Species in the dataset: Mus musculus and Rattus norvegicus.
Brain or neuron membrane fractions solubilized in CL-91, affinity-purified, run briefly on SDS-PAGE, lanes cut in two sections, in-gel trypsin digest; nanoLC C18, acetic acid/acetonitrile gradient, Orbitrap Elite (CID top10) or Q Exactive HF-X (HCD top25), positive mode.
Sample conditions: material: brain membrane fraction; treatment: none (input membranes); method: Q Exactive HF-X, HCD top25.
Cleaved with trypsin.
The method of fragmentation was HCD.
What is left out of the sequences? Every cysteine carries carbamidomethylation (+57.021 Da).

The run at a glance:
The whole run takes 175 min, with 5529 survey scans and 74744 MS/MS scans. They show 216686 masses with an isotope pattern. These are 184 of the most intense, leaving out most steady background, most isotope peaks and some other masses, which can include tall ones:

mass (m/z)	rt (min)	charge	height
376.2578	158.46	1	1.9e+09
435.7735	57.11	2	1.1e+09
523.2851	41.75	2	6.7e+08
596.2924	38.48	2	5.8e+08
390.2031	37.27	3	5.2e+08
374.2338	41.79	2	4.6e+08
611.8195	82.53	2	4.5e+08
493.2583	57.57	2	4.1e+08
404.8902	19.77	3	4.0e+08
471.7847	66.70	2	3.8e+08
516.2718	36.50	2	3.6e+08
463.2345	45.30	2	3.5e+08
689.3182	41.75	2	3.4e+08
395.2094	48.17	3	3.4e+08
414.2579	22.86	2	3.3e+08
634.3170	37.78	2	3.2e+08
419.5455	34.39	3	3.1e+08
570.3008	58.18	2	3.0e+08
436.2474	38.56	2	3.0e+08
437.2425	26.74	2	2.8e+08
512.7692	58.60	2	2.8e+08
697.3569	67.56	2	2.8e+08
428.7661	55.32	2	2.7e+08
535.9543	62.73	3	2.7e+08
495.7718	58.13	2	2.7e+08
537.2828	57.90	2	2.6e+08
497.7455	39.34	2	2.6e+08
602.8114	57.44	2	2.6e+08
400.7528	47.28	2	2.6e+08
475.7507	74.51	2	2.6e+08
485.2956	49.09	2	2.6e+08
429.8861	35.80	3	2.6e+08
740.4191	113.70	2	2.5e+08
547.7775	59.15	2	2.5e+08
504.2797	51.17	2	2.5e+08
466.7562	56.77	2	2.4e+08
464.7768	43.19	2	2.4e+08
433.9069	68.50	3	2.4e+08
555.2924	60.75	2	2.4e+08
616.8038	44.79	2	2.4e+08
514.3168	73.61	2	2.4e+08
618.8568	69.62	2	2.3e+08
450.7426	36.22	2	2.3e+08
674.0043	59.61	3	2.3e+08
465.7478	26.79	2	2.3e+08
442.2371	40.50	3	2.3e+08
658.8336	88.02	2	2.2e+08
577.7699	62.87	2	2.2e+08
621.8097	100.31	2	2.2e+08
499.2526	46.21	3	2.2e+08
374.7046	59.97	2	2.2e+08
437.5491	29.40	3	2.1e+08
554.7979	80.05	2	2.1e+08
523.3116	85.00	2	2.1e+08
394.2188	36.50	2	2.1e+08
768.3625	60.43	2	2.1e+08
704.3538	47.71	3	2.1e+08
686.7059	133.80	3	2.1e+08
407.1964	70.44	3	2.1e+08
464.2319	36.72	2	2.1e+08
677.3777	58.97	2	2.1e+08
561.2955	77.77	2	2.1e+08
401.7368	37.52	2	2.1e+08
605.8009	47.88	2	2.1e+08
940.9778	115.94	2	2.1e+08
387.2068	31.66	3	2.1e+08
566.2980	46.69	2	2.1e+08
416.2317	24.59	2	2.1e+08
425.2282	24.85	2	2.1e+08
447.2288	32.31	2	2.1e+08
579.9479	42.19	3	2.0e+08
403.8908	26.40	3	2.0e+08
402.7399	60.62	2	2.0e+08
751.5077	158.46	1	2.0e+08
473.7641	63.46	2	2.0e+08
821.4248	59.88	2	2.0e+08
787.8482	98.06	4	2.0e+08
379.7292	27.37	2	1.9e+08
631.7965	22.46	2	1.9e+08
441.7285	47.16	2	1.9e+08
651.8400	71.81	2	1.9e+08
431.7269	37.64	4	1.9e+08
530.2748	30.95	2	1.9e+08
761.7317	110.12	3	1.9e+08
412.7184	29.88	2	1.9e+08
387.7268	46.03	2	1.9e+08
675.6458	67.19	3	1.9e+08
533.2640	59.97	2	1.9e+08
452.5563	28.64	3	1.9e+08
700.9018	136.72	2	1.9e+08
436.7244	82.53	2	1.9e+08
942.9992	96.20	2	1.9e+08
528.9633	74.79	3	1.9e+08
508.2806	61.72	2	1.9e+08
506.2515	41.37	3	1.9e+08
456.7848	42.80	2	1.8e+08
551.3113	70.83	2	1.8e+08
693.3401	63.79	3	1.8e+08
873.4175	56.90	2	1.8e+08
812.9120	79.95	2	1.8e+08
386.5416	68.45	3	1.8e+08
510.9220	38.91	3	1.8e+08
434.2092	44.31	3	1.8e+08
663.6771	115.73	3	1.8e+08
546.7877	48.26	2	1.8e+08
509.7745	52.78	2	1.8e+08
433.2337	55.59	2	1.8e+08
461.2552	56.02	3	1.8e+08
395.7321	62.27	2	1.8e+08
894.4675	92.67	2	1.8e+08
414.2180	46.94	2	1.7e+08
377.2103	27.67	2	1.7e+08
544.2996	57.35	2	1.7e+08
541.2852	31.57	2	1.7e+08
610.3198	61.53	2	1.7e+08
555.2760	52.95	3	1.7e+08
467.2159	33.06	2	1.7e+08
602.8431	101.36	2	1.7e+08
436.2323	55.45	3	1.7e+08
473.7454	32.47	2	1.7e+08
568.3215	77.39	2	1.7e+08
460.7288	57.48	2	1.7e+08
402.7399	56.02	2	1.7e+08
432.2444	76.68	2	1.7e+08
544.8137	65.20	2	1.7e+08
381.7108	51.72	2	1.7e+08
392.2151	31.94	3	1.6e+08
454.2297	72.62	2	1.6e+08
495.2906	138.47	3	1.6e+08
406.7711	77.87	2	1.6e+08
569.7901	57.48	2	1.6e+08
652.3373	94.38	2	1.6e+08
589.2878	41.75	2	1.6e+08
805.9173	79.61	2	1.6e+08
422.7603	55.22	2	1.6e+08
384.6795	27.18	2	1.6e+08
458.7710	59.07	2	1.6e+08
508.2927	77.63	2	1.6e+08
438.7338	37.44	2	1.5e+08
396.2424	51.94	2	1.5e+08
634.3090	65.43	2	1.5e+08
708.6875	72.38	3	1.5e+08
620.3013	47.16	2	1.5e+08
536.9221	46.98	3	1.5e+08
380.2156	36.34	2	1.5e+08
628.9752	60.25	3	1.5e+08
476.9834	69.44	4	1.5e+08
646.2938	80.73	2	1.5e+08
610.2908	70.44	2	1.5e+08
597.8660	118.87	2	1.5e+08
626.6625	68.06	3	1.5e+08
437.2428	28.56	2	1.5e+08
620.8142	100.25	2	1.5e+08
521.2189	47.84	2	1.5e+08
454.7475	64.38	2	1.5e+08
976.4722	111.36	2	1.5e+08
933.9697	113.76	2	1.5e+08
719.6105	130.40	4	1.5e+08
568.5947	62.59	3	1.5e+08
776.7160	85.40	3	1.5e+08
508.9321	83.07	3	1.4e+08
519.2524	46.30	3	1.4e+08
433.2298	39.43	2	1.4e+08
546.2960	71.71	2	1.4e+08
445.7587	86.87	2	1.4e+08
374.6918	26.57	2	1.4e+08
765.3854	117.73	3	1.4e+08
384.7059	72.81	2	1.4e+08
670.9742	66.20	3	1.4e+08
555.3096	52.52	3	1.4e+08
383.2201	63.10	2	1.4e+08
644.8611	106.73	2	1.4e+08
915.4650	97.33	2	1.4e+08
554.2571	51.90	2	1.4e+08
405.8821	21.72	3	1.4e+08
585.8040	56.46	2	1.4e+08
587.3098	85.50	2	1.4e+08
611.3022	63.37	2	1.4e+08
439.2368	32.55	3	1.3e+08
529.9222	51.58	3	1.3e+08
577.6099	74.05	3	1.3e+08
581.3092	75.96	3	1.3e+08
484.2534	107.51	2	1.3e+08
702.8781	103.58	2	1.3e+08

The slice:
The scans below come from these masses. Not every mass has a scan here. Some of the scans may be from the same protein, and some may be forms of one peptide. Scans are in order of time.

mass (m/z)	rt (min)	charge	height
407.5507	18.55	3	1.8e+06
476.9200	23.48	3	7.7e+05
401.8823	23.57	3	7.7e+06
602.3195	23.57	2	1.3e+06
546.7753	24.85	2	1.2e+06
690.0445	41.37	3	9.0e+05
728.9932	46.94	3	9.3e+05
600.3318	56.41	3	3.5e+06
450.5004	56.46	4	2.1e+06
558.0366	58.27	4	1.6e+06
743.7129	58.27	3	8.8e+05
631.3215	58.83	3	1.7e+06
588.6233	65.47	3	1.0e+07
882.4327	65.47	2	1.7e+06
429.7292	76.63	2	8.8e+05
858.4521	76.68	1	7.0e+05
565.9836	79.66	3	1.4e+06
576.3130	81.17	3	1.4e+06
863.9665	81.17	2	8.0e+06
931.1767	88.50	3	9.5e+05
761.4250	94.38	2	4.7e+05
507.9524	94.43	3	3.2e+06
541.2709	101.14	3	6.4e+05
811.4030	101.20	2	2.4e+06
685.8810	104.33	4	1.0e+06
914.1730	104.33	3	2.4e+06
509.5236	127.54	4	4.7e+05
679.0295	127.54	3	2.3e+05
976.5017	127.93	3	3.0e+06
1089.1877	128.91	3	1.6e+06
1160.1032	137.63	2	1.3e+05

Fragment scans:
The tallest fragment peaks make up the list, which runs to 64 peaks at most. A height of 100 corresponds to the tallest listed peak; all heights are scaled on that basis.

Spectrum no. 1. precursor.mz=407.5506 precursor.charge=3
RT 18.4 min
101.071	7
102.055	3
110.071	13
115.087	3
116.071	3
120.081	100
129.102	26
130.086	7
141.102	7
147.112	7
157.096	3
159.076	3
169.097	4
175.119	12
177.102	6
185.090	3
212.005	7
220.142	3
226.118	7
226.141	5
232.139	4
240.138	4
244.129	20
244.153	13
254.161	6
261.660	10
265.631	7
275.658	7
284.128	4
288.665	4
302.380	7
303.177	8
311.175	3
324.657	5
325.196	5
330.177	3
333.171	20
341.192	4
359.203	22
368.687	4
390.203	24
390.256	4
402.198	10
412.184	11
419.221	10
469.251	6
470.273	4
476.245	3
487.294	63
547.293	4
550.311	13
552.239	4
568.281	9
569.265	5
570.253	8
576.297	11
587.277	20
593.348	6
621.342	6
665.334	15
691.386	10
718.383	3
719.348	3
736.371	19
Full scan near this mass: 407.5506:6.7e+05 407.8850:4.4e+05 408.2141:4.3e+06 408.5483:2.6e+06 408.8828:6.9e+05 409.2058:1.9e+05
Ions assigned:
- 147.112: y1 +K
- 487.294: y4 +PSR
- 244.153: y4++
- 691.386: y6 +GF
- 244.129: b2 +KD
- 402.198: b4 +SA
- 265.631: b5++ +Q
- 587.277: b6 +G
- 129.102: y1-H2O
- 130.086: y1-NH3
- 470.273: y4-NH3
- 226.118: b2-H2O
- 569.265: b6-H2O
- 570.253: b6-NH3
- 157.096: internal PS-CO
- 159.076: internal SA
- 185.090: internal PS
- 341.192: internal PSR
- 101.071: Q immonium
- 120.081: F immonium
Interpretation: KDSAQGFPSRK
Conf.: 0.99
Source protein: Protein piccolo (Pclo, Q9QYX7)
Likely co-fragmented peptide: APRPQADPSAGR (3+, m/z 408.21): b2 169.097, y1 175.119, y2 232.139, y3 303.177, b3 325.196, y4 390.203, b5 550.311, b6 621.342, b7 736.371

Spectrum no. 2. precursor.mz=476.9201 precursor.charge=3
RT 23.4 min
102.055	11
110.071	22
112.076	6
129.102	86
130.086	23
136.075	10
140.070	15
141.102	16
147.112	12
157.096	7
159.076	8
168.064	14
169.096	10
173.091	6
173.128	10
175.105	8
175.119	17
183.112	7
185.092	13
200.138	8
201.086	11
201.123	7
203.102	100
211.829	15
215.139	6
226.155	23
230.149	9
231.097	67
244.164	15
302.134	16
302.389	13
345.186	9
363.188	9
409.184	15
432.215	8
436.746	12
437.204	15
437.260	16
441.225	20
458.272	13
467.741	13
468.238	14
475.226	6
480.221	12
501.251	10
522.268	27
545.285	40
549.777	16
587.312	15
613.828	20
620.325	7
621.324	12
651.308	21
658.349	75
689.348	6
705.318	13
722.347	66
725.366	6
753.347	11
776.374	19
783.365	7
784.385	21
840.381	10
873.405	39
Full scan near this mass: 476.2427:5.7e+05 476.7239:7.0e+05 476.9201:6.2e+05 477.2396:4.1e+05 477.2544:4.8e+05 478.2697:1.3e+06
Ions assigned:
- 175.119: y1 +R
- 545.285: y4 +PLC
- 705.318: y5 +C
- 873.405: y7 +PA
- 437.204: y7++
- 501.251: y8++ +K
- 549.777: y9++ +P
- 613.828: y10++ +K
- 203.102: b2 +TT
- 185.092: b2-H2O
- 157.096: b3-H2O++
- 175.105: a2
Interpretation: TTKPKPACPLCR
Conf.: 0.99
Source protein: Protein piccolo (Pclo, Q9QYX7)

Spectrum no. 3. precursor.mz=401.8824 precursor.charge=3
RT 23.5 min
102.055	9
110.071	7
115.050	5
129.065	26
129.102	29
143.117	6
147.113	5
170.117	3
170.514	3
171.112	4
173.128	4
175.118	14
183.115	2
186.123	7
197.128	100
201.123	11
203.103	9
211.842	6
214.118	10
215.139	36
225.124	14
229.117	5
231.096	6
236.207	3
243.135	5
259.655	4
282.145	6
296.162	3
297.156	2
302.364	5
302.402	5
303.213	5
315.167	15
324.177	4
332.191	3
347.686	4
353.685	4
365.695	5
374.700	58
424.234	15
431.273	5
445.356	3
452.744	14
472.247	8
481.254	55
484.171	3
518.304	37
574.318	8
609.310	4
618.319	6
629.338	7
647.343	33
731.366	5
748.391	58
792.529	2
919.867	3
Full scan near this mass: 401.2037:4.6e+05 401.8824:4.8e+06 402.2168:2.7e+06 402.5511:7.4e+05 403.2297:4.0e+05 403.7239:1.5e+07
Ions assigned:
- 175.118: y1 +R
- 303.213: y2 +K
- 431.273: y3 +Q
- 518.304: y4 +S
- 259.655: y4++
- 647.343: y5 +E
- 324.177: y5++
- 748.391: y6 +T
- 374.700: y6++
- 424.234: y7++ +V
- 452.744: y8++ +G
- 481.254: y9++ +G
- 243.135: b2 +EI
- 629.338: y5-H2O
- 315.167: y5-H2O++
- 731.366: y6-NH3
- 365.695: y6-H2O++
- 472.247: y9-H2O++
- 225.124: b2-H2O
- 282.145: b3-H2O
- 102.055: a1
- 215.139: a2
- 115.050: internal GG
- 143.117: internal IG-CO
- 171.112: internal IG
- 173.128: internal VT-CO
- 183.115: internal VT-H2O
- 201.123: internal VT
- 203.103: internal TE-CO
- 214.118: internal GGV
- 231.096: internal TE
Interpretation: EIGGVTESQKR
Conf.: 0.99
Source protein: Protein piccolo (Pclo, Q9QYX7)

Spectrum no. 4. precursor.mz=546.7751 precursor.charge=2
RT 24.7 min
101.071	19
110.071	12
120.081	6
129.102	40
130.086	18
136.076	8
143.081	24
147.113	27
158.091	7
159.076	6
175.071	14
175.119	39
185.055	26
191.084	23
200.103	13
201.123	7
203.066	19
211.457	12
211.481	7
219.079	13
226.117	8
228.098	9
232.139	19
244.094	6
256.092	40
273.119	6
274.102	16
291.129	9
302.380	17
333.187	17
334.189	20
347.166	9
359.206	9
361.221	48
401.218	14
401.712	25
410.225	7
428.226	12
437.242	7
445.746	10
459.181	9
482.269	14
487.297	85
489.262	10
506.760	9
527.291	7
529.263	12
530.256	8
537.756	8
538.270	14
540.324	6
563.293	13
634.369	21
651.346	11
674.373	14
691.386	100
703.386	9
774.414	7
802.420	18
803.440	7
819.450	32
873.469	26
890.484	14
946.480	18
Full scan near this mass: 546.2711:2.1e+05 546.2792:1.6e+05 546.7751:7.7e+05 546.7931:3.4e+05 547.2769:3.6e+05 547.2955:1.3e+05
Relative to scan 1, this peptide measures about 128.09 Da lighter. The peaks in common include scan 1's y1, y4 and y6. Moved by the same mass: scan 1's b4 to 274.102 (b3 here), b6 to 459.181 (b5 here).
Ions assigned:
- 147.113: y1 +K
- 487.297: y4 +PSR
- 634.369: y5 +F
- 691.386: y6 +G
- 819.450: y7 +Q
- 410.225: y7++
- 890.484: y8 +A
- 445.746: y8++
- 489.262: y9++ +S
- 203.066: b2 +DS
- 274.102: b3 +A
- 459.181: b5 +QG
- 129.102: y1-H2O
- 130.086: y1-NH3
- 802.420: y7-NH3
- 401.218: y7-H2O++
- 401.712: y7-NH3++
- 873.469: y8-NH3
- 185.055: b2-H2O
- 256.092: b3-H2O
- 175.071: a2
- 538.270: prec-NH3++
- 159.076: internal SA
- 200.103: internal AQ
- 101.071: Q immonium
- 120.081: F immonium
Interpretation: DSAQGFPSRK
Conf.: 0.99
Source protein: Protein piccolo (Pclo, Q9QYX7)

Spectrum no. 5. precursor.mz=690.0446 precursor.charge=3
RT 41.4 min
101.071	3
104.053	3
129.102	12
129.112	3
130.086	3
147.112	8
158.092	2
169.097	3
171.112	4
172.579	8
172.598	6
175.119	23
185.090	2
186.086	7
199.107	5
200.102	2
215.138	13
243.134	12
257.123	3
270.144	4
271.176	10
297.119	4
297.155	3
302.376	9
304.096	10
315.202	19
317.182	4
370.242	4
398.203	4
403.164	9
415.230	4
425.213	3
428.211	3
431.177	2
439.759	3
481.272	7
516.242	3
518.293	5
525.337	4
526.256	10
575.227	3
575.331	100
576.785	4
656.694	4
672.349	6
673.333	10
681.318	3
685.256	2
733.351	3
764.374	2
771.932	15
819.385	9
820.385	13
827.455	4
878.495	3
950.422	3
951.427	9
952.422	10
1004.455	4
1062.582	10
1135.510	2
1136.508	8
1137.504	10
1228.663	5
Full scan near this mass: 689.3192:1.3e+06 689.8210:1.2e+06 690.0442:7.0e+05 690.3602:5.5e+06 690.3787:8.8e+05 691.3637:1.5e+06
Ions assigned:
- 147.112: y1 +K
- 315.202: y3 +PA
- 525.337: y5 +PI
- 878.495: y8 +PQQ
- 439.759: y8++
- 1062.582: y10 +PS
- 771.932: y15++
- 199.107: b2 +TP
- 270.144: b3 +A
- 398.203: b4 +Q
- 526.256: b5 +Q
- 129.102: y1-H2O
- 130.086: y1-NH3
- 827.455: y16-NH3++
- 171.112: a2
- 101.071: Q immonium
Interpretation: TPAQQPGPTKPSPQQPIPAK
Conf.: 0.90
Source protein: Protein piccolo (Pclo, Q9QYX7)

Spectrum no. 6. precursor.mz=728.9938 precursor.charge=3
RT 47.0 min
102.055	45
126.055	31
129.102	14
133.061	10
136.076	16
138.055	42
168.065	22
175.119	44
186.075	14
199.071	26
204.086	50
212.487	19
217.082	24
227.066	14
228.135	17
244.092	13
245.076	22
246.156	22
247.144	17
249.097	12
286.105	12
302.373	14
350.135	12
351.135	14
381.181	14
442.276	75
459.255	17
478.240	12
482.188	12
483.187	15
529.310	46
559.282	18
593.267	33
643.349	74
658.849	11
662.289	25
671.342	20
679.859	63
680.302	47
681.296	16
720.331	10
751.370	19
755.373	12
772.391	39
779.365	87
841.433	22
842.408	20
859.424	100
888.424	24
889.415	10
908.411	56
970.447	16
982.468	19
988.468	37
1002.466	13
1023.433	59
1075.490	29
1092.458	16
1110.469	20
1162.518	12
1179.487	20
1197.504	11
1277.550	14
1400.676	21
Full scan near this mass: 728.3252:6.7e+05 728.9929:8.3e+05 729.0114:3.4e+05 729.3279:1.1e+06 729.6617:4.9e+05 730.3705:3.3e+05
Ions assigned:
- 175.119: y1 +R
- 246.156: y2 +A
- 442.276: y4 +PV
- 529.310: y5 +S
- 643.349: y6 +N
- 772.391: y7 +E
- 859.424: y8 +S
- 988.468: y9 +E
- 1075.490: y10 +S
- 1162.518: y11 +S
- 1277.550: y12 +D
- 478.240: b4
- 593.267: b5 +D
- 680.302: b6 +S
- 779.365: b7 +V
- 908.411: b8 +E
- 1023.433: b9 +D
- 1110.469: b10 +S
- 1197.504: b11 +S
- 755.373: y7-NH3
- 842.408: y8-NH3
- 662.289: b6-H2O
- 381.181: b7-H2O++
- 1092.458: b10-H2O
- 1179.487: b11-H2O
- 751.370: a7
- 199.071: internal SE-H2O
- 217.082: internal SE
- 227.066: internal ED-H2O
- 244.092: internal EN
- 245.076: internal ED
- 102.055: E immonium
- 136.076: Y immonium
- 681.296: b6 M+1
Interpretation: RASYDSVEDSSESENSPVAR
Conf.: 0.99
Source protein: Protein piccolo (Pclo, Q9QYX7)

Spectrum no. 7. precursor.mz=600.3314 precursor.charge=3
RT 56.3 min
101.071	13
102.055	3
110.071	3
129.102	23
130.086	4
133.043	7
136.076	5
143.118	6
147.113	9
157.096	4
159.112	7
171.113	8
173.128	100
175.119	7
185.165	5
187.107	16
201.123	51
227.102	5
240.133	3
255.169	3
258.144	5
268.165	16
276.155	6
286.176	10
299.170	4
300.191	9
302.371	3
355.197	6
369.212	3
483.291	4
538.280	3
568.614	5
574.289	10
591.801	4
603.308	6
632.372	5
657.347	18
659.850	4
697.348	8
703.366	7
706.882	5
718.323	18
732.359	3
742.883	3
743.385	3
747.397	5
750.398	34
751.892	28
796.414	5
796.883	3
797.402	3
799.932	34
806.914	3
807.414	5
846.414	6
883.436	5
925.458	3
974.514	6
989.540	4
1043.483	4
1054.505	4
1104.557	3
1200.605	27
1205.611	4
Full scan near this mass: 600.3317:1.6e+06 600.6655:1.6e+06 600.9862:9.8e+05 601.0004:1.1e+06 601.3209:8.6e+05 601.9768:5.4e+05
Ions assigned:
- 147.113: y1 +K
- 276.155: y2 +E
- 718.323: y6
- 846.414: y7 +K
- 974.514: y8 +K
- 1200.605: y10 +PE
- 657.347: y11++ +L
- 706.882: y12++ +V
- 750.398: y13++ +S
- 799.932: y14++ +V
- 201.123: b2 +SL
- 300.191: b3 +V
- 129.102: y1-H2O
- 130.086: y1-NH3
- 258.144: y2-H2O
- 591.801: y10-H2O++
- 369.212: b4-H2O
- 173.128: a2
- 159.112: internal VS-CO
- 187.107: internal VS
- 227.102: internal PE
- 268.165: internal VSV-H2O
- 286.176: internal VSV
- 355.197: internal PEK
- 483.291: internal PEKK
- 102.055: E immonium
Interpretation: SLVSVLPEKKPSEEEK
Conf.: 0.99
Source protein: Protein piccolo (Pclo, Q9QYX7)
Likely co-fragmented peptide: VAQPSITDNKDGTVTVR (3+, m/z 600.99): b2 171.113, y1 175.119, b3 299.170, y6 632.372, y7 747.397, y9 989.540, y10 1104.557, y11 1205.611

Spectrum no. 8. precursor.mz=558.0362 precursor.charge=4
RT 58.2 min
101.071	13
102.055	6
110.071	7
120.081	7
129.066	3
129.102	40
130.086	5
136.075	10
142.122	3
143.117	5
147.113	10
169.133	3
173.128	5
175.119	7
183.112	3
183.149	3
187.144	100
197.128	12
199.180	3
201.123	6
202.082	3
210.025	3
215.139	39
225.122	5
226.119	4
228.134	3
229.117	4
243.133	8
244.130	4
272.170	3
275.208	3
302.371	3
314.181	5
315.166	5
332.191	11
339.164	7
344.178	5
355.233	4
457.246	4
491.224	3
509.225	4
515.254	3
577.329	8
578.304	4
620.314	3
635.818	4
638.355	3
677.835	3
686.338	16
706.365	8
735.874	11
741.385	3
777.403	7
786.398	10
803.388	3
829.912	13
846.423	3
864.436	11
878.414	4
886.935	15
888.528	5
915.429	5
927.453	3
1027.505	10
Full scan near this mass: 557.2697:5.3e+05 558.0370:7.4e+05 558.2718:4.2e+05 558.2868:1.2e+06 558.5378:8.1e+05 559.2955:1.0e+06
Ions assigned:
- 147.113: y1 +K
- 275.208: y2 +K
- 577.329: y5 +SSQ
- 706.365: y6 +E
- 777.403: y7 +A
- 864.436: y8 +S
- 1027.505: y9 +Y
- 578.304: y10++ +K
- 635.818: y11++ +D
- 686.338: y12++ +T
- 735.874: y13++ +V
- 786.398: y14++ +T
- 829.912: y15++ +S
- 886.935: y16++ +N
- 215.139: b2 +TI
- 344.178: b3 +E
- 129.102: y1-H2O
- 130.086: y1-NH3
- 846.423: y8-H2O
- 677.835: y12-NH3++
- 878.414: y16-NH3++
- 197.128: b2-H2O
- 741.385: b7-H2O
- 187.144: a2
- 173.128: internal TV-CO
- 183.112: internal TV-H2O
- 201.123: internal TV
- 202.082: internal NS
- 225.122: internal IE-H2O
- 228.134: internal LN
- 243.133: internal IE
- 244.130: internal DK
- 315.166: internal LNS
- 101.071: Q immonium
- 102.055: E immonium
- 136.075: Y immonium
Interpretation: TIELNSTVTDKYSAESSQKK
Conf.: 0.99
Source protein: Protein piccolo (Pclo, Q9QYX7)

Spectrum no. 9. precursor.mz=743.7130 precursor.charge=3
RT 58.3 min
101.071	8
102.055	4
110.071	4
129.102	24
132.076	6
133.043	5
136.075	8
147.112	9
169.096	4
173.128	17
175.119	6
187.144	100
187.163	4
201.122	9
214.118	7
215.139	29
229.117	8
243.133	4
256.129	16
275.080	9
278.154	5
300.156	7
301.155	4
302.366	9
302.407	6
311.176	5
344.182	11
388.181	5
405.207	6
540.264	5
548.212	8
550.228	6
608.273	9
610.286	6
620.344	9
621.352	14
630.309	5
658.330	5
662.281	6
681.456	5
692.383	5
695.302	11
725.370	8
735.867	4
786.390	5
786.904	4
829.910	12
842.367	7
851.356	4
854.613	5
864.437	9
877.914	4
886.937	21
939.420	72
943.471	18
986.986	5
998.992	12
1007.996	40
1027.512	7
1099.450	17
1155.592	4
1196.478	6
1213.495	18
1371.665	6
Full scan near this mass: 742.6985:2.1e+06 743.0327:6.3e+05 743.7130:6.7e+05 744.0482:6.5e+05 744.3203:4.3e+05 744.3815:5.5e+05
Same neutral mass as scan 8, at another charge and at about the same time. Shared peaks include that scan's b3, y1, y8, y9, y13++, y14++, y15++ and y16++.
Ions assigned:
- 147.112: y1 +K
- 864.437: y8
- 1027.512: y9 +Y
- 1155.592: y10 +K
- 1371.665: y12 +TD
- 735.867: y13++ +V
- 786.390: y14++ +T
- 829.910: y15++ +S
- 886.937: y16++ +N
- 943.471: y17++ +L
- 1007.996: y18++ +E
- 215.139: b2 +TI
- 344.182: b3 +E
- 658.330: b6 +LNS
- 129.102: y1-H2O
- 877.914: y16-H2O++
- 998.992: y18-H2O++
- 187.144: a2
- 173.128: internal TV-CO
- 201.122: internal TV
- 243.133: internal IE
- 101.071: Q immonium
- 102.055: E immonium
- 136.075: Y immonium
- 786.904: y14++ M+1
Interpretation: TIELNSTVTDKYSAESSQKK
Conf.: 0.99
Source protein: Protein piccolo (Pclo, Q9QYX7)

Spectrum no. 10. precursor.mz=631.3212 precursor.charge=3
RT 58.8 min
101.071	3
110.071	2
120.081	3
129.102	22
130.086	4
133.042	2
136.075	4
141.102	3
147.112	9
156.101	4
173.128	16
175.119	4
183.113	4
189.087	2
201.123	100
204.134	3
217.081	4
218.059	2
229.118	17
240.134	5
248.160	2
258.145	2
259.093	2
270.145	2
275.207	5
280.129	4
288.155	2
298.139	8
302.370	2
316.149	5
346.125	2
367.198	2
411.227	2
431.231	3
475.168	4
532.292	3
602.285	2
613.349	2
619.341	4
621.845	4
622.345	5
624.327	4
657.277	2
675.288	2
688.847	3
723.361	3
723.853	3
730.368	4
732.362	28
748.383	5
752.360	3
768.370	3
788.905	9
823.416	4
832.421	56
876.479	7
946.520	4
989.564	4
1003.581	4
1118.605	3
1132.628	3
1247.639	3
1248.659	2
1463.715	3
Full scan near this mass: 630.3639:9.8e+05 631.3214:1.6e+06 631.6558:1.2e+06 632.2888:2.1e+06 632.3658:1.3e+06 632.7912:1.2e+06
Ions assigned:
- 147.112: y1 +K
- 275.207: y2 +K
- 619.341: y5 +SQE
- 748.383: y6 +E
- 876.479: y7 +K
- 989.564: y8 +I
- 1118.605: y9 +E
- 1247.639: y10 +E
- 624.327: y10++
- 688.847: y11++ +E
- 1463.715: y12 +S
- 732.362: y12++
- 788.905: y13++ +I
- 832.421: y14++ +S
- 229.118: b2 +DI
- 316.149: b3 +S
- 129.102: y1-H2O
- 130.086: y1-NH3
- 258.145: y4-NH3++
- 730.368: y6-H2O
- 723.361: y12-H2O++
- 723.853: y12-NH3++
- 823.416: y14-H2O++
- 298.139: b3-H2O
- 411.227: b4-H2O
- 201.123: a2
- 288.155: a3
- 189.087: internal SE-CO
- 217.081: internal SE
- 259.093: internal EE
- 346.125: internal SEE
- 475.168: internal SEEE
- 101.071: Q immonium
- 1248.659: y10 M+1
Interpretation: DISISEEEIKESQEKK
Conf.: 0.99
Source protein: Protein piccolo (Pclo, Q9QYX7)

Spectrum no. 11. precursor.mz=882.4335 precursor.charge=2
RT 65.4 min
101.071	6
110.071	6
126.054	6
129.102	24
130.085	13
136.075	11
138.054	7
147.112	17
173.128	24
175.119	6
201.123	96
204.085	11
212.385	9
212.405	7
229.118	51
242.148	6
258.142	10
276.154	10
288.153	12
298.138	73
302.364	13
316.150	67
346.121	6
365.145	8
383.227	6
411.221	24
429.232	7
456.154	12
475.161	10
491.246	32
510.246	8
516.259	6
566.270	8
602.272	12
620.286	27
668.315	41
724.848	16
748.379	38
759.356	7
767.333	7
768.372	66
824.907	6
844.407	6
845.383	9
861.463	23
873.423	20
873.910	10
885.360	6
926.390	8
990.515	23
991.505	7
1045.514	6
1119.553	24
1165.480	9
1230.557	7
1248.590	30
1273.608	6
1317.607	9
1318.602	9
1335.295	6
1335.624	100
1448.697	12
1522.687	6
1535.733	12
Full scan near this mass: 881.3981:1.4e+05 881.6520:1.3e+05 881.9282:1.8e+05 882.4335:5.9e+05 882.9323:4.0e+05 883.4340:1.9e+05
Relative to scan 10, the neutral mass is about 128.09 Da lighter. Shared peaks include scan 10's b2, b3 and y1. Moved by the same mass: that scan's y5 to 491.246 (y4 here), y6 to 620.286 (y5 here), y7 to 748.379 (y6 here), y8 to 861.463 (y7 here), y9 to 990.515 (y8 here).
Ions assigned:
- 147.112: y1 +K
- 276.154: y2 +E
- 491.246: y4 +SQ
- 620.286: y5 +E
- 748.379: y6 +K
- 861.463: y7 +I
- 990.515: y8 +E
- 1119.553: y9 +E
- 1248.590: y10 +E
- 1335.624: y11 +S
- 668.315: y11++
- 1448.697: y12 +I
- 724.848: y12++
- 1535.733: y13 +S
- 768.372: y13++
- 824.907: y14++ +I
- 229.118: b2 +DI
- 316.150: b3 +S
- 429.232: b4 +I
- 516.259: b5 +S
- 1273.608: b11
- 129.102: y1-H2O
- 130.085: y1-NH3
- 258.142: y2-H2O
- 602.272: y5-H2O
- 1317.607: y11-H2O
- 1318.602: y11-NH3
- 759.356: y13-H2O++
- 298.138: b3-H2O
- 411.221: b4-H2O
- 201.123: a2
- 288.153: a3
- 873.423: prec-H2O++
- 873.910: prec-NH3++
- 346.121: internal SEE
- 475.161: internal SEEE
- 101.071: Q immonium
- 991.505: y8 M+1
Interpretation: DISISEEEIKESQEK
Conf.: 0.99
Source protein: Protein piccolo (Pclo, Q9QYX7)

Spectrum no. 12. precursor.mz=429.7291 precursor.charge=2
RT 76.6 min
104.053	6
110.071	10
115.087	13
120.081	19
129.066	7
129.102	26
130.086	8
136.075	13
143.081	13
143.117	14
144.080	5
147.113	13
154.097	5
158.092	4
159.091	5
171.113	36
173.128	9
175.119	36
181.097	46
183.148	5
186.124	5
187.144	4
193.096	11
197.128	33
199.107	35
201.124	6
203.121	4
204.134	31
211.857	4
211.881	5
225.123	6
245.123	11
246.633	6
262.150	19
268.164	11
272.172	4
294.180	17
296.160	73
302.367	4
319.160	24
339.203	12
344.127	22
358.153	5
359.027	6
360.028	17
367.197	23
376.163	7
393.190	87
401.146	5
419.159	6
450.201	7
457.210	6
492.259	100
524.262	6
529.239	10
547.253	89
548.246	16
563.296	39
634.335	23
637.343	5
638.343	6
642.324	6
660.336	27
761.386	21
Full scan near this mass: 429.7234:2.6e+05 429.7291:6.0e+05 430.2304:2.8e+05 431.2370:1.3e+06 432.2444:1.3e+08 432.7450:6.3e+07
Ions assigned:
- 175.119: y1 +R
- 262.150: y2 +S
- 393.190: y3 +M
- 492.259: y4 +V
- 246.633: y4++
- 563.296: y5 +A
- 634.335: y6 +A
- 225.123: b2 +(pyro)-QI
- 296.160: b3 +A
- 367.197: b4 +A
- 158.092: y1-NH3
- 245.123: y2-NH3
- 376.163: y3-NH3
- 197.128: a2
- 268.164: a3
- 339.203: a4
- 115.087: internal AA-CO
- 143.081: internal AA
- 143.117: internal AV-CO
- 171.113: internal AV
- 104.053: M immonium
Interpretation: (pyro)-QIAAVMSR
Conf.: 0.99
Source protein: Protein piccolo (Pclo, Q9QYX7)

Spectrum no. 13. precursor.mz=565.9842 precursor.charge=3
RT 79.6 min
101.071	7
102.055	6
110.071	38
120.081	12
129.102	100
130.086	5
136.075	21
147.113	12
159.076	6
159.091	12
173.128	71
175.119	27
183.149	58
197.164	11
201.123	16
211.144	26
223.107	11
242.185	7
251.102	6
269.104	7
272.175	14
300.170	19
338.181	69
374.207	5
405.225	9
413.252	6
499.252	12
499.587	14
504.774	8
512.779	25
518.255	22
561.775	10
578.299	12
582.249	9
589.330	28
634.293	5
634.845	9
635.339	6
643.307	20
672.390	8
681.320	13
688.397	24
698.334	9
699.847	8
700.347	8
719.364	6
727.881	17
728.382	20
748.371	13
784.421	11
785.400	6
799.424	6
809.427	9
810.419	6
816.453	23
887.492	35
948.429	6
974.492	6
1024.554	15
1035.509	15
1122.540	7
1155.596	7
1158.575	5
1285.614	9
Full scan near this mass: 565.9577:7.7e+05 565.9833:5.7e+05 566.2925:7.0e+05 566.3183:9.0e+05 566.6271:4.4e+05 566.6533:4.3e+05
Ions assigned:
- 175.119: y1 +R
- 589.330: y5
- 688.397: y6 +V
- 816.453: y7 +Q
- 887.492: y8 +A
- 1024.554: y9 +H
- 512.779: y9++
- 1155.596: y10 +M
- 578.299: y10++
- 634.845: y11++ +L
- 727.881: y12++ +W
- 784.421: y13++ +L
- 242.185: b2 +KL
- 672.390: b5 +WLM
- 405.225: b6++ +H
- 504.774: b8++ +AQ
- 799.424: y7-NH3
- 719.364: y12-NH3++
- 413.252: internal LWL
- 101.071: Q immonium
- 102.055: E immonium
- 110.071: H immonium
- 159.091: W immonium
- 635.339: y11++ M+1
- 728.382: y12++ M+1
Interpretation: KLWLMHAQVATIER
Conf.: 0.99
Source protein: Leucine-rich repeat-containing protein 4B (Lrrc4b, P0C192)

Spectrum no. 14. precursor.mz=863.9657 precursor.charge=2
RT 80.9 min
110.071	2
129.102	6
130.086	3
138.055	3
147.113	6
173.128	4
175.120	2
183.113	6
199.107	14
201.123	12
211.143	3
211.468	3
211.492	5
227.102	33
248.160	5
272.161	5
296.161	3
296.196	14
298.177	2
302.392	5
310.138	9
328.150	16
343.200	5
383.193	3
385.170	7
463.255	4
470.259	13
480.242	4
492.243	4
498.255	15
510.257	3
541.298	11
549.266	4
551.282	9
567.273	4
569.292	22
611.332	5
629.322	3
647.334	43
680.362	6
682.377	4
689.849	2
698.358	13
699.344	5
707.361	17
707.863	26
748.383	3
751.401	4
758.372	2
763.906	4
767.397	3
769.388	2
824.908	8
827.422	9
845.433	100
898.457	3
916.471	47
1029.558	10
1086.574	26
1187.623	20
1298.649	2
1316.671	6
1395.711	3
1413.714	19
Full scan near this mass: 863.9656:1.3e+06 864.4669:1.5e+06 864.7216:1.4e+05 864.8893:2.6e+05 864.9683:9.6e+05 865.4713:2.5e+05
Ions assigned:
- 147.113: y1 +K
- 248.160: y2 +T
- 463.255: y4 +SQ
- 647.334: y6 +PS
- 748.383: y7 +T
- 845.433: y8 +P
- 916.471: y9 +A
- 1029.558: y10 +L
- 1086.574: y11 +G
- 1187.623: y12 +T
- 1316.671: y13 +E
- 1413.714: y14 +P
- 707.361: y14++
- 763.906: y15++ +L
- 201.123: b2 +IS
- 129.102: y1-H2O
- 130.086: y1-NH3
- 629.322: y6-H2O
- 827.422: y8-H2O
- 898.457: y9-H2O
- 1298.649: y13-H2O
- 1395.711: y14-H2O
- 183.113: b2-H2O
- 296.196: b3-H2O
- 680.362: b7-H2O
- 173.128: a2
- 199.107: internal PT
- 211.143: internal LP
- 227.102: internal PE
- 272.161: internal TGL
- 296.161: internal PTP
- 298.177: internal SLP
- 310.138: internal PET-H2O
- 328.150: internal PET
- 343.200: internal TGLA
- 383.193: internal PTPS
- 385.170: internal PETG
- 498.255: internal PETGL
- 569.292: internal PETGLA
- 707.863: y14++ M+1
Interpretation: ISLPETGLAPTPSSQTK
Conf.: 0.99
Source protein: Protein piccolo (Pclo, Q9QYX7)

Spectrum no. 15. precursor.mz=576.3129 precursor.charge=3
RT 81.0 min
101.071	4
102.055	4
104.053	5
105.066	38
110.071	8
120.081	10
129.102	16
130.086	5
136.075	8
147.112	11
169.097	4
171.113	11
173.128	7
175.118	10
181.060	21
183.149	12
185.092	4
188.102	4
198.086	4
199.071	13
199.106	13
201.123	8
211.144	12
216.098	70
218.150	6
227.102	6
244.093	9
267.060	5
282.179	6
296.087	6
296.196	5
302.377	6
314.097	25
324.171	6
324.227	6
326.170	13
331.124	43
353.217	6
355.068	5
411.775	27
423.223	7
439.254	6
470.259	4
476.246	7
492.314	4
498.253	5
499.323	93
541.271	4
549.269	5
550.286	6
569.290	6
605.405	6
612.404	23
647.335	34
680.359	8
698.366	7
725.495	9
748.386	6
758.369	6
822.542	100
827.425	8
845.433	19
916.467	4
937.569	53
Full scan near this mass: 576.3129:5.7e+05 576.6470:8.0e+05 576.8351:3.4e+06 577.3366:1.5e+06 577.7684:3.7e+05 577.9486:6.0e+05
The same neutral mass as scan 14, at another charge and at about the same time. Shared peaks include that scan's b2, y1, y6, y7, y8 and y9.
Ions assigned:
- 147.112: y1 +K
- 550.286: y5
- 647.335: y6 +P
- 324.171: y6++
- 748.386: y7 +T
- 845.433: y8 +P
- 423.223: y8++
- 916.467: y9 +A
- 201.123: b2 +IS
- 698.366: b7
- 129.102: y1-H2O
- 130.086: y1-NH3
- 827.425: y8-H2O
- 296.196: b3-H2O
- 680.359: b7-H2O
- 173.128: a2
- 101.071: Q immonium
- 102.055: E immonium
Interpretation: ISLPETGLAPTPSSQTK
Conf.: 0.99
Source protein: Protein piccolo (Pclo, Q9QYX7)
Likely co-fragmented peptide: SQDPIIPALAK (2+, m/z 576.83): b2 216.098, y2 218.150, b3 331.124, y5 499.323, y6 612.404, y7 725.495, y8 822.542, y9 937.569

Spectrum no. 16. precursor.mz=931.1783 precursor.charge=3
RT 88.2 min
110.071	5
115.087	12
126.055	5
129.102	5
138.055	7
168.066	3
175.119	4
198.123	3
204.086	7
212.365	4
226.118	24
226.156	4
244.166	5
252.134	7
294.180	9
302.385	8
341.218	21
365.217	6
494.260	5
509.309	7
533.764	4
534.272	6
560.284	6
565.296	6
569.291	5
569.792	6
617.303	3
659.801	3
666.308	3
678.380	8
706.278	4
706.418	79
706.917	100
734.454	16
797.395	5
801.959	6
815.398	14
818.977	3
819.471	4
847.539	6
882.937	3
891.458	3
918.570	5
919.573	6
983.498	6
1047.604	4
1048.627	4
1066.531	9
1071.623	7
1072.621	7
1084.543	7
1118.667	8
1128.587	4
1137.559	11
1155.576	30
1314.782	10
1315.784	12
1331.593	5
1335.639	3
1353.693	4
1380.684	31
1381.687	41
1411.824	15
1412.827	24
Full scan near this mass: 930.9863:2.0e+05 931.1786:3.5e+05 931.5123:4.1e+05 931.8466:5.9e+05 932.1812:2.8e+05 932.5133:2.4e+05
Ions assigned:
- 244.166: y2 +PK
- 341.218: y3 +P
- 509.309: y5 +PA
- 734.454: y7 +PK
- 847.539: y8 +L
- 918.570: y9 +A
- 1047.604: y10 +E
- 1118.667: y11 +A
- 1314.782: y13 +PV
- 1411.824: y14 +P
- 706.418: y14++
- 818.977: y16++ +PQ
- 560.284: b5
- 617.303: b6 +G
- 815.398: b8 +PT
- 983.498: b10 +PA
- 1084.543: b11 +T
- 1155.576: b12 +A
- 1380.684: b14 +PQ
- 129.102: y1-H2O
- 226.156: y2-H2O
- 198.123: y4-NH3++
- 797.395: b8-H2O
- 1066.531: b11-H2O
- 533.764: b11-H2O++
- 534.272: b11-NH3++
- 1137.559: b12-H2O
- 569.291: b12-H2O++
- 569.792: b12-NH3++
- 226.118: internal PQ
- 294.180: internal PPV
- 365.217: internal PPVA
- 494.260: internal PPVAE
- 565.296: internal PPVAEA
- 110.071: H immonium
- 706.917: y14++ M+1
- 819.471: y16++ M+1
- 1315.784: y13 M+1
- 1381.687: b14 M+1
- 1412.827: y14 M+1
Interpretation: (pyro)-QPTLHGPTPATAPQPPVAEALPKPAPPK
Conf.: 0.99
Source protein: Protein piccolo (Pclo, Q9QYX7)

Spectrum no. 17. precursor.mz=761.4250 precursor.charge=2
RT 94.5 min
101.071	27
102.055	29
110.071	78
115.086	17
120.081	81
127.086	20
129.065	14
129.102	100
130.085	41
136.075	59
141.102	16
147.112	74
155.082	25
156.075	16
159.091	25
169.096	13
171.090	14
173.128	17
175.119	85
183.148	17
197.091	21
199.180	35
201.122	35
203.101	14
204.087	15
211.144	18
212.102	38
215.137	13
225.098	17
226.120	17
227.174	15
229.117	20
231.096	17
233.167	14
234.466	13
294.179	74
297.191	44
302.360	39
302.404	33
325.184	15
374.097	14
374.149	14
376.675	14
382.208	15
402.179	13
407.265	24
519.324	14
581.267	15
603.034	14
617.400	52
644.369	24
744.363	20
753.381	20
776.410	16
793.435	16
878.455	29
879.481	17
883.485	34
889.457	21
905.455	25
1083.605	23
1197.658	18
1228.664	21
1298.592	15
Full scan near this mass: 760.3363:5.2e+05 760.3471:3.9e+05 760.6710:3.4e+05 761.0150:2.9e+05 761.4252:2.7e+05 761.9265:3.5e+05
Ions assigned:
- 147.112: y1 +K
- 294.179: y2 +F
- 407.265: y3 +L
- 617.400: y5 +PL
- 883.485: y7 +HE
- 1083.605: y9 +SI
- 1197.658: y10 +N
- 155.082: b2 +GP
- 212.102: b3 +G
- 325.184: b4 +L
- 776.410: b8
- 905.455: b9 +E
- 1228.664: b12 +PLL
- 129.102: y1-H2O
- 130.085: y1-NH3
- 127.086: a2
- 297.191: a4
- 382.208: internal PGLN
- 102.055: E immonium
- 110.071: H immonium
- 120.081: F immonium
Interpretation: GPGLNSIHEPLLFK
Conf.: 0.99
Source protein: Leucine-rich repeat-containing protein 4B (Lrrc4b, P0C192)

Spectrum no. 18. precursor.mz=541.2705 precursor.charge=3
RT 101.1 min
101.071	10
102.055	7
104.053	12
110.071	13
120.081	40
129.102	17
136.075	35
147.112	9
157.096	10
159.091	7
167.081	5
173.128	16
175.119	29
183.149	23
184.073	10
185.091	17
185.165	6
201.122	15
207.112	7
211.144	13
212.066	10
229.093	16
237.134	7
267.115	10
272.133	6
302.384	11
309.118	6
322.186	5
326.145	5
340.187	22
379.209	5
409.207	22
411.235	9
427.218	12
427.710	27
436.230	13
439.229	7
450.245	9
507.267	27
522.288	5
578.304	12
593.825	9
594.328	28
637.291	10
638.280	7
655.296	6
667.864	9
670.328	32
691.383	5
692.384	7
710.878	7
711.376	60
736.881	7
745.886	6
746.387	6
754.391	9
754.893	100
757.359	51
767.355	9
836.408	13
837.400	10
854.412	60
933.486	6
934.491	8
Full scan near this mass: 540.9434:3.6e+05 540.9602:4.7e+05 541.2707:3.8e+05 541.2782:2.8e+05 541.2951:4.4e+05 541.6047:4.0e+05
Ions assigned:
- 175.119: y1 +R
- 436.230: y3 +FN
- 507.267: y4 +A
- 670.328: y5 +Y
- 757.359: y6 +S
- 854.412: y7 +P
- 427.710: y7++
- 229.093: b2 +NN
- 326.145: b3 +P
- 439.229: b4 +I
- 655.296: b6 +ES
- 272.133: y2-NH3
- 836.408: y7-H2O
- 212.066: b2-NH3
- 309.118: b3-NH3
- 637.291: b6-H2O
- 638.280: b6-NH3
- 411.235: a4
- 157.096: internal PS-CO
- 167.081: internal PS-H2O
- 173.128: internal SI-CO
- 183.149: internal PI-CO
- 185.091: internal PS
- 201.122: internal SI
- 211.144: internal PI
- 340.187: internal PIE
- 427.218: internal PIES
- 102.055: E immonium
- 120.081: F immonium
- 136.075: Y immonium
- 837.400: y7-H2O M+1
Interpretation: NNPIESIPSYAFNR
Conf.: 0.99
Source protein: Leucine-rich repeat-containing protein 4B (Lrrc4b, P0C192) (or a close relative)

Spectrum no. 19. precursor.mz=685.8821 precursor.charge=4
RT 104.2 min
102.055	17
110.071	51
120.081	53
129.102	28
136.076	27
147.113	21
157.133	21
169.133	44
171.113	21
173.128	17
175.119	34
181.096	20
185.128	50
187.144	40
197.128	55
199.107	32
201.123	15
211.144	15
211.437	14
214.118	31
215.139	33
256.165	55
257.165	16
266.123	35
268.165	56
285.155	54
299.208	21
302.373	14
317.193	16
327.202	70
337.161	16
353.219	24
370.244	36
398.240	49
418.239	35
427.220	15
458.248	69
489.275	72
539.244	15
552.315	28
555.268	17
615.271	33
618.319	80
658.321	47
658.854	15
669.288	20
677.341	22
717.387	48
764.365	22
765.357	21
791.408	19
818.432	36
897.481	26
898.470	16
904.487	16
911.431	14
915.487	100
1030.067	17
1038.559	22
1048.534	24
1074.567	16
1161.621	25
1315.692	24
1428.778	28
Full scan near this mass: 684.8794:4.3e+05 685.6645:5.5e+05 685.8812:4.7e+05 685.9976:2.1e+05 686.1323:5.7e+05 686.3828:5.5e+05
Ions assigned:
- 175.119: y1 +R
- 317.193: y3 +AA
- 418.239: y4 +T
- 489.275: y5 +A
- 618.319: y6 +E
- 717.387: y7 +V
- 818.432: y8 +T
- 915.487: y9 +P
- 458.248: y9++
- 1038.559: y21++
- 185.128: b2 +LA
- 256.165: b3 +A
- 327.202: b4 +A
- 398.240: b5 +A
- 897.481: y9-H2O
- 898.470: y9-NH3
- 157.133: a2
- 299.208: a4
- 370.244: a5
- 169.133: internal PV-CO
- 171.113: internal VA
- 173.128: internal VT-CO
- 181.096: internal PT-H2O
- 197.128: internal PV
- 199.107: internal PT
- 201.123: internal VT
- 211.144: internal IP
- 214.118: internal AAA
- 268.165: internal APV
- 285.155: internal AAAA
- 427.220: internal PTVE
- 102.055: E immonium
- 110.071: H immonium
- 257.165: b3 M+1
Interpretation: LAAAAPVAPTAIVTAHADAIPTVEATAAR
Conf.: 0.90
Source protein: Protein piccolo (Pclo, Q9QYX7)

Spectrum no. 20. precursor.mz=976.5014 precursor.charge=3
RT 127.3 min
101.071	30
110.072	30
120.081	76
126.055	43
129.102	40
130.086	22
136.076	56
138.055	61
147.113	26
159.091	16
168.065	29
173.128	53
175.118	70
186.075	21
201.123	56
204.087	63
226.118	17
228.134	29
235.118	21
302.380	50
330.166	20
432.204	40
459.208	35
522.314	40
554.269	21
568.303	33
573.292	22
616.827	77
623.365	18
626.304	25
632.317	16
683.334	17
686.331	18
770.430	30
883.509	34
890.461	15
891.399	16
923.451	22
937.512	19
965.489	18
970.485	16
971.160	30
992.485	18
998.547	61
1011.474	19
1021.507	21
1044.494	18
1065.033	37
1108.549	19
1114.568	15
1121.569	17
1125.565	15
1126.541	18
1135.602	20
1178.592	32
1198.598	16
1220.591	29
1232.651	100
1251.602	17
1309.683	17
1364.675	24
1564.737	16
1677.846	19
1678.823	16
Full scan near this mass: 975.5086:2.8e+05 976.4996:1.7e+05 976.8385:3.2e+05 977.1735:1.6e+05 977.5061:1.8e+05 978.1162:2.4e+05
Ions assigned:
- 175.118: y1 +R
- 522.314: y4 +PLH
- 623.365: y5 +T
- 770.430: y6 +F
- 883.509: y7 +L
- 998.547: y8 +D
- 1135.602: y9 +H
- 568.303: y9++
- 1232.651: y10 +P
- 616.827: y10++
- 1021.507: y17++
- 1065.033: y18++ +S
- 1121.569: y19++ +L
- 1178.592: y20++ +N
- 201.123: b2 +SL
- 330.166: b3 +E
- 459.208: b4 +E
- 686.331: b6 +LN
- 1251.602: b11
- 626.304: b11++
- 1364.675: b12 +L
- 965.489: b17++
- 554.269: b5-H2O
- 1564.737: b14-H2O
- 1677.846: b15-H2O
- 1678.823: b15-NH3
- 173.128: a2
- 970.485: prec-H2O+++
- 228.134: internal LN
- 235.118: internal PH
- 110.072: H immonium
- 120.081: F immonium
Interpretation: SLEELNLSHNNLMSLPHDLFTPLHR
Conf.: 0.99
Source protein: Leucine-rich repeat-containing protein 4B (Lrrc4b, P0C192)

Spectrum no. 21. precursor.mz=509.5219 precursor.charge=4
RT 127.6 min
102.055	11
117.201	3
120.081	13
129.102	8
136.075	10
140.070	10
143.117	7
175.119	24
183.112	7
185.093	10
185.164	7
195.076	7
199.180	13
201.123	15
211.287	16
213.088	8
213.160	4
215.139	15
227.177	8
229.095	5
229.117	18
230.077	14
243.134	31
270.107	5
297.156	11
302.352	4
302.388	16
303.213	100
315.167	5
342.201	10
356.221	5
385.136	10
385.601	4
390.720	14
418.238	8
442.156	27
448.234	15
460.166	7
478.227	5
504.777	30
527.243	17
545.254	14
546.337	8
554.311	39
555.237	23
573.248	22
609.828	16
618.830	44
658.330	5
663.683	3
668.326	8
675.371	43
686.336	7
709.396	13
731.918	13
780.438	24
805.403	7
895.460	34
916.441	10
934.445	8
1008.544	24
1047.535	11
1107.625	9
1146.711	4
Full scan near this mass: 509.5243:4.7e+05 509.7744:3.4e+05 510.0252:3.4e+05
Ions assigned:
- 175.119: y1 +R
- 303.213: y2 +K
- 418.238: y3 +D
- 546.337: y4 +K
- 709.396: y5 +Y
- 780.438: y6 +A
- 390.720: y6++
- 895.460: y7 +D
- 448.234: y7++
- 1008.544: y8 +L
- 504.777: y8++
- 1107.625: y9 +V
- 554.311: y9++
- 618.830: y10++ +E
- 675.371: y11++ +L
- 731.918: y12++ +I
- 460.166: b5
- 573.248: b6 +I
- 686.336: b7 +I
- 609.828: y10-H2O++
- 213.088: b2-H2O
- 270.107: b3-H2O
- 385.136: b4-H2O
- 442.156: b5-H2O
- 555.237: b6-H2O
- 668.326: b7-H2O
- 102.055: a1
- 545.254: a6
- 658.330: a7
- 185.164: internal VL-CO
- 199.180: internal II-CO
- 201.123: internal EV-CO
- 213.160: internal VL
- 215.139: internal LE-CO
- 227.177: internal II
- 229.117: internal EV
- 230.077: internal GDG
- 243.134: internal LE
- 342.201: internal LEV
- 356.221: internal ILE
- 478.227: internal DAYK
- 136.075: Y immonium
Interpretation: ETGDGIILEVLDAYKDKR
Conf.: 0.99
Source protein: Protein piccolo (Pclo, Q9QYX7)

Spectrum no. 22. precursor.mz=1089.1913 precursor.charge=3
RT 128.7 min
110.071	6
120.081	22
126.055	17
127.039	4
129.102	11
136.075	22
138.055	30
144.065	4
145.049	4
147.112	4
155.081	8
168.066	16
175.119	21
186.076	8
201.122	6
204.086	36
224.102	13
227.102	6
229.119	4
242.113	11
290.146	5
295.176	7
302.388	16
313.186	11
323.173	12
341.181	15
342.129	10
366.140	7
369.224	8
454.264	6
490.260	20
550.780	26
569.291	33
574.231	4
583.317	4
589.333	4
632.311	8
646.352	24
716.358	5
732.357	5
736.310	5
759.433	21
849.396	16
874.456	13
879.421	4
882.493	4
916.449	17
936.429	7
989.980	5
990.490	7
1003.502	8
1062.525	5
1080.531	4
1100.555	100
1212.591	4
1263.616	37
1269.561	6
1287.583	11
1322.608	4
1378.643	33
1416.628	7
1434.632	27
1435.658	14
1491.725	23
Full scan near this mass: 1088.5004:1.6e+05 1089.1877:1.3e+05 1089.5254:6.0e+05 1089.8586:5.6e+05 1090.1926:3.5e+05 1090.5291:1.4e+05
Ions assigned:
- 175.119: y1 +R
- 290.146: y2 +D
- 490.260: y4 +SL
- 589.333: y5 +V
- 646.352: y6 +G
- 759.433: y7 +I
- 874.456: y8 +D
- 1003.502: y9 +E
- 1100.555: y10 +P
- 550.780: y10++
- 1263.616: y11 +Y
- 632.311: y11++
- 1378.643: y12 +D
- 1491.725: y13 +I
- 916.449: y17++
- 989.980: y18++ +F
- 736.310: b6
- 849.396: b7 +I
- 936.429: b8 +S
- 1287.583: b11 +STY
- 1434.632: b12 +F
- 1062.525: y19-H2O++
- 1269.561: b11-H2O
- 1416.628: b12-H2O
- 155.081: internal PG
- 201.122: internal IS
- 224.102: internal PGS-H2O
- 227.102: internal PE
- 229.119: internal ID
- 242.113: internal PGS
- 341.181: internal PGSV
- 342.129: internal PED
- 454.264: internal PGSVI
- 569.291: internal PGSVID
- 120.081: F immonium
- 136.075: Y immonium
- 990.490: y18++ M+1
- 1435.658: b12 M+1
Interpretation: FKDSEEISSTYFPGSVIDYPEDIGVSLDR
Conf.: 0.99
Source protein: Protein piccolo (Pclo, Q9QYX7)

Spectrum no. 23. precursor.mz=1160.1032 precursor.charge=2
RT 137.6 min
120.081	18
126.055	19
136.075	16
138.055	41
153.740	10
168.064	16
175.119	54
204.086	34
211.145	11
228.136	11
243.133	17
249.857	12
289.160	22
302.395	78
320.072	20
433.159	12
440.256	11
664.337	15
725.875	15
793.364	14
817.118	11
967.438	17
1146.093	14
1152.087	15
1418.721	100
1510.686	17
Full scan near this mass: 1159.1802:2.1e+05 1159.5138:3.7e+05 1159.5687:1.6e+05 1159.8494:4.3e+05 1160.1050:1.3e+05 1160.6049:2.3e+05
Ions assigned:
- 175.119: y1 +R
- 289.160: y2 +N
- 664.337: y5 +LFD
- 1418.721: y12
- 243.133: b2 +IE
- 228.136: internal VGA
- 120.081: F immonium
Interpretation: IEVGAFNGLPSLNTLELFDNR
Conf.: 0.90
Source protein: Leucine-rich repeat-containing protein 4B (Lrrc4b, P0C192)

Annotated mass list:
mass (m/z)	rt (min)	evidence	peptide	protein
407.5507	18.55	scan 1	KDSAQGFPSRK	Pclo
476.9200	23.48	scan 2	TTKPKPACPLCR	Pclo
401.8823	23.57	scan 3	EIGGVTESQKR	Pclo
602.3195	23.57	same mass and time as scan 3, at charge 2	EIGGVTESQKR	Pclo
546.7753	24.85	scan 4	DSAQGFPSRK	Pclo
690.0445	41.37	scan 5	TPAQQPGPTKPSPQQPIPAK	Pclo
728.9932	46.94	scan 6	RASYDSVEDSSESENSPVAR	Pclo
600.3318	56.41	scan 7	SLVSVLPEKKPSEEEK	Pclo
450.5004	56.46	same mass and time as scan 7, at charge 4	SLVSVLPEKKPSEEEK	Pclo
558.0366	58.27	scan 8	TIELNSTVTDKYSAESSQKK	Pclo
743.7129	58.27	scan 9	TIELNSTVTDKYSAESSQKK	Pclo
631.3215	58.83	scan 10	DISISEEEIKESQEKK	Pclo
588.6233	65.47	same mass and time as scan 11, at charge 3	DISISEEEIKESQEK	Pclo
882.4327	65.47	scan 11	DISISEEEIKESQEK	Pclo
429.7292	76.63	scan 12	(pyro)-QIAAVMSR	Pclo
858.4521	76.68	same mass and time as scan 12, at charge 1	(pyro)-QIAAVMSR	Pclo
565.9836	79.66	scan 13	KLWLMHAQVATIER	Lrrc4b
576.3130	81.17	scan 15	ISLPETGLAPTPSSQTK	Pclo
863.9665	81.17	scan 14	ISLPETGLAPTPSSQTK	Pclo
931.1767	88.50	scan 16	(pyro)-QPTLHGPTPATAPQPPVAEALPKPAPPK	Pclo
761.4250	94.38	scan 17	GPGLNSIHEPLLFK	Lrrc4b
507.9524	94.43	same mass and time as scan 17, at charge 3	GPGLNSIHEPLLFK	Lrrc4b
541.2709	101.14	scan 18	NNPIESIPSYAFNR	Lrrc4b (or a close relative)
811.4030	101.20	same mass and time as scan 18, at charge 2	NNPIESIPSYAFNR	Lrrc4b (or a close relative)
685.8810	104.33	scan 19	LAAAAPVAPTAIVTAHADAIPTVEATAAR	Pclo
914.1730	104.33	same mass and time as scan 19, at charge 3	LAAAAPVAPTAIVTAHADAIPTVEATAAR	Pclo
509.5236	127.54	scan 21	ETGDGIILEVLDAYKDKR	Pclo
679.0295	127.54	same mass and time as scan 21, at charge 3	ETGDGIILEVLDAYKDKR	Pclo
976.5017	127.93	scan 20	SLEELNLSHNNLMSLPHDLFTPLHR	Lrrc4b
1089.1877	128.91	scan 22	FKDSEEISSTYFPGSVIDYPEDIGVSLDR	Pclo
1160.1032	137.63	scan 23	IEVGAFNGLPSLNTLELFDNR	Lrrc4b

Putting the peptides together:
- Scans 1, 2, 3, 4, 5, 6, 7, 8, 9, 10, 11, 12, 14, 15, 16, 19, 21 and 22: 16 peptides of Protein piccolo (Pclo, Q9QYX7). These scans cover residues 52-59, 384-403, 651-678, 990-1001, 1138-1153, 1396-1411, 1416-1426, 1442-1461, 1519-1529, 1604-1623, 2155-2183, 2240-2257, 2267-2283 and 2373-2401 of its 5068 residues.
- Scans 13, 17, 18, 20 and 23: 5 peptides of Leucine-rich repeat-containing protein 4B (Lrrc4b, P0C192). These scans cover residues 127-147, 169-182, 259-272, 280-304 and 684-697 of its 709 residues. 1 of the peptides could also come from a close relative.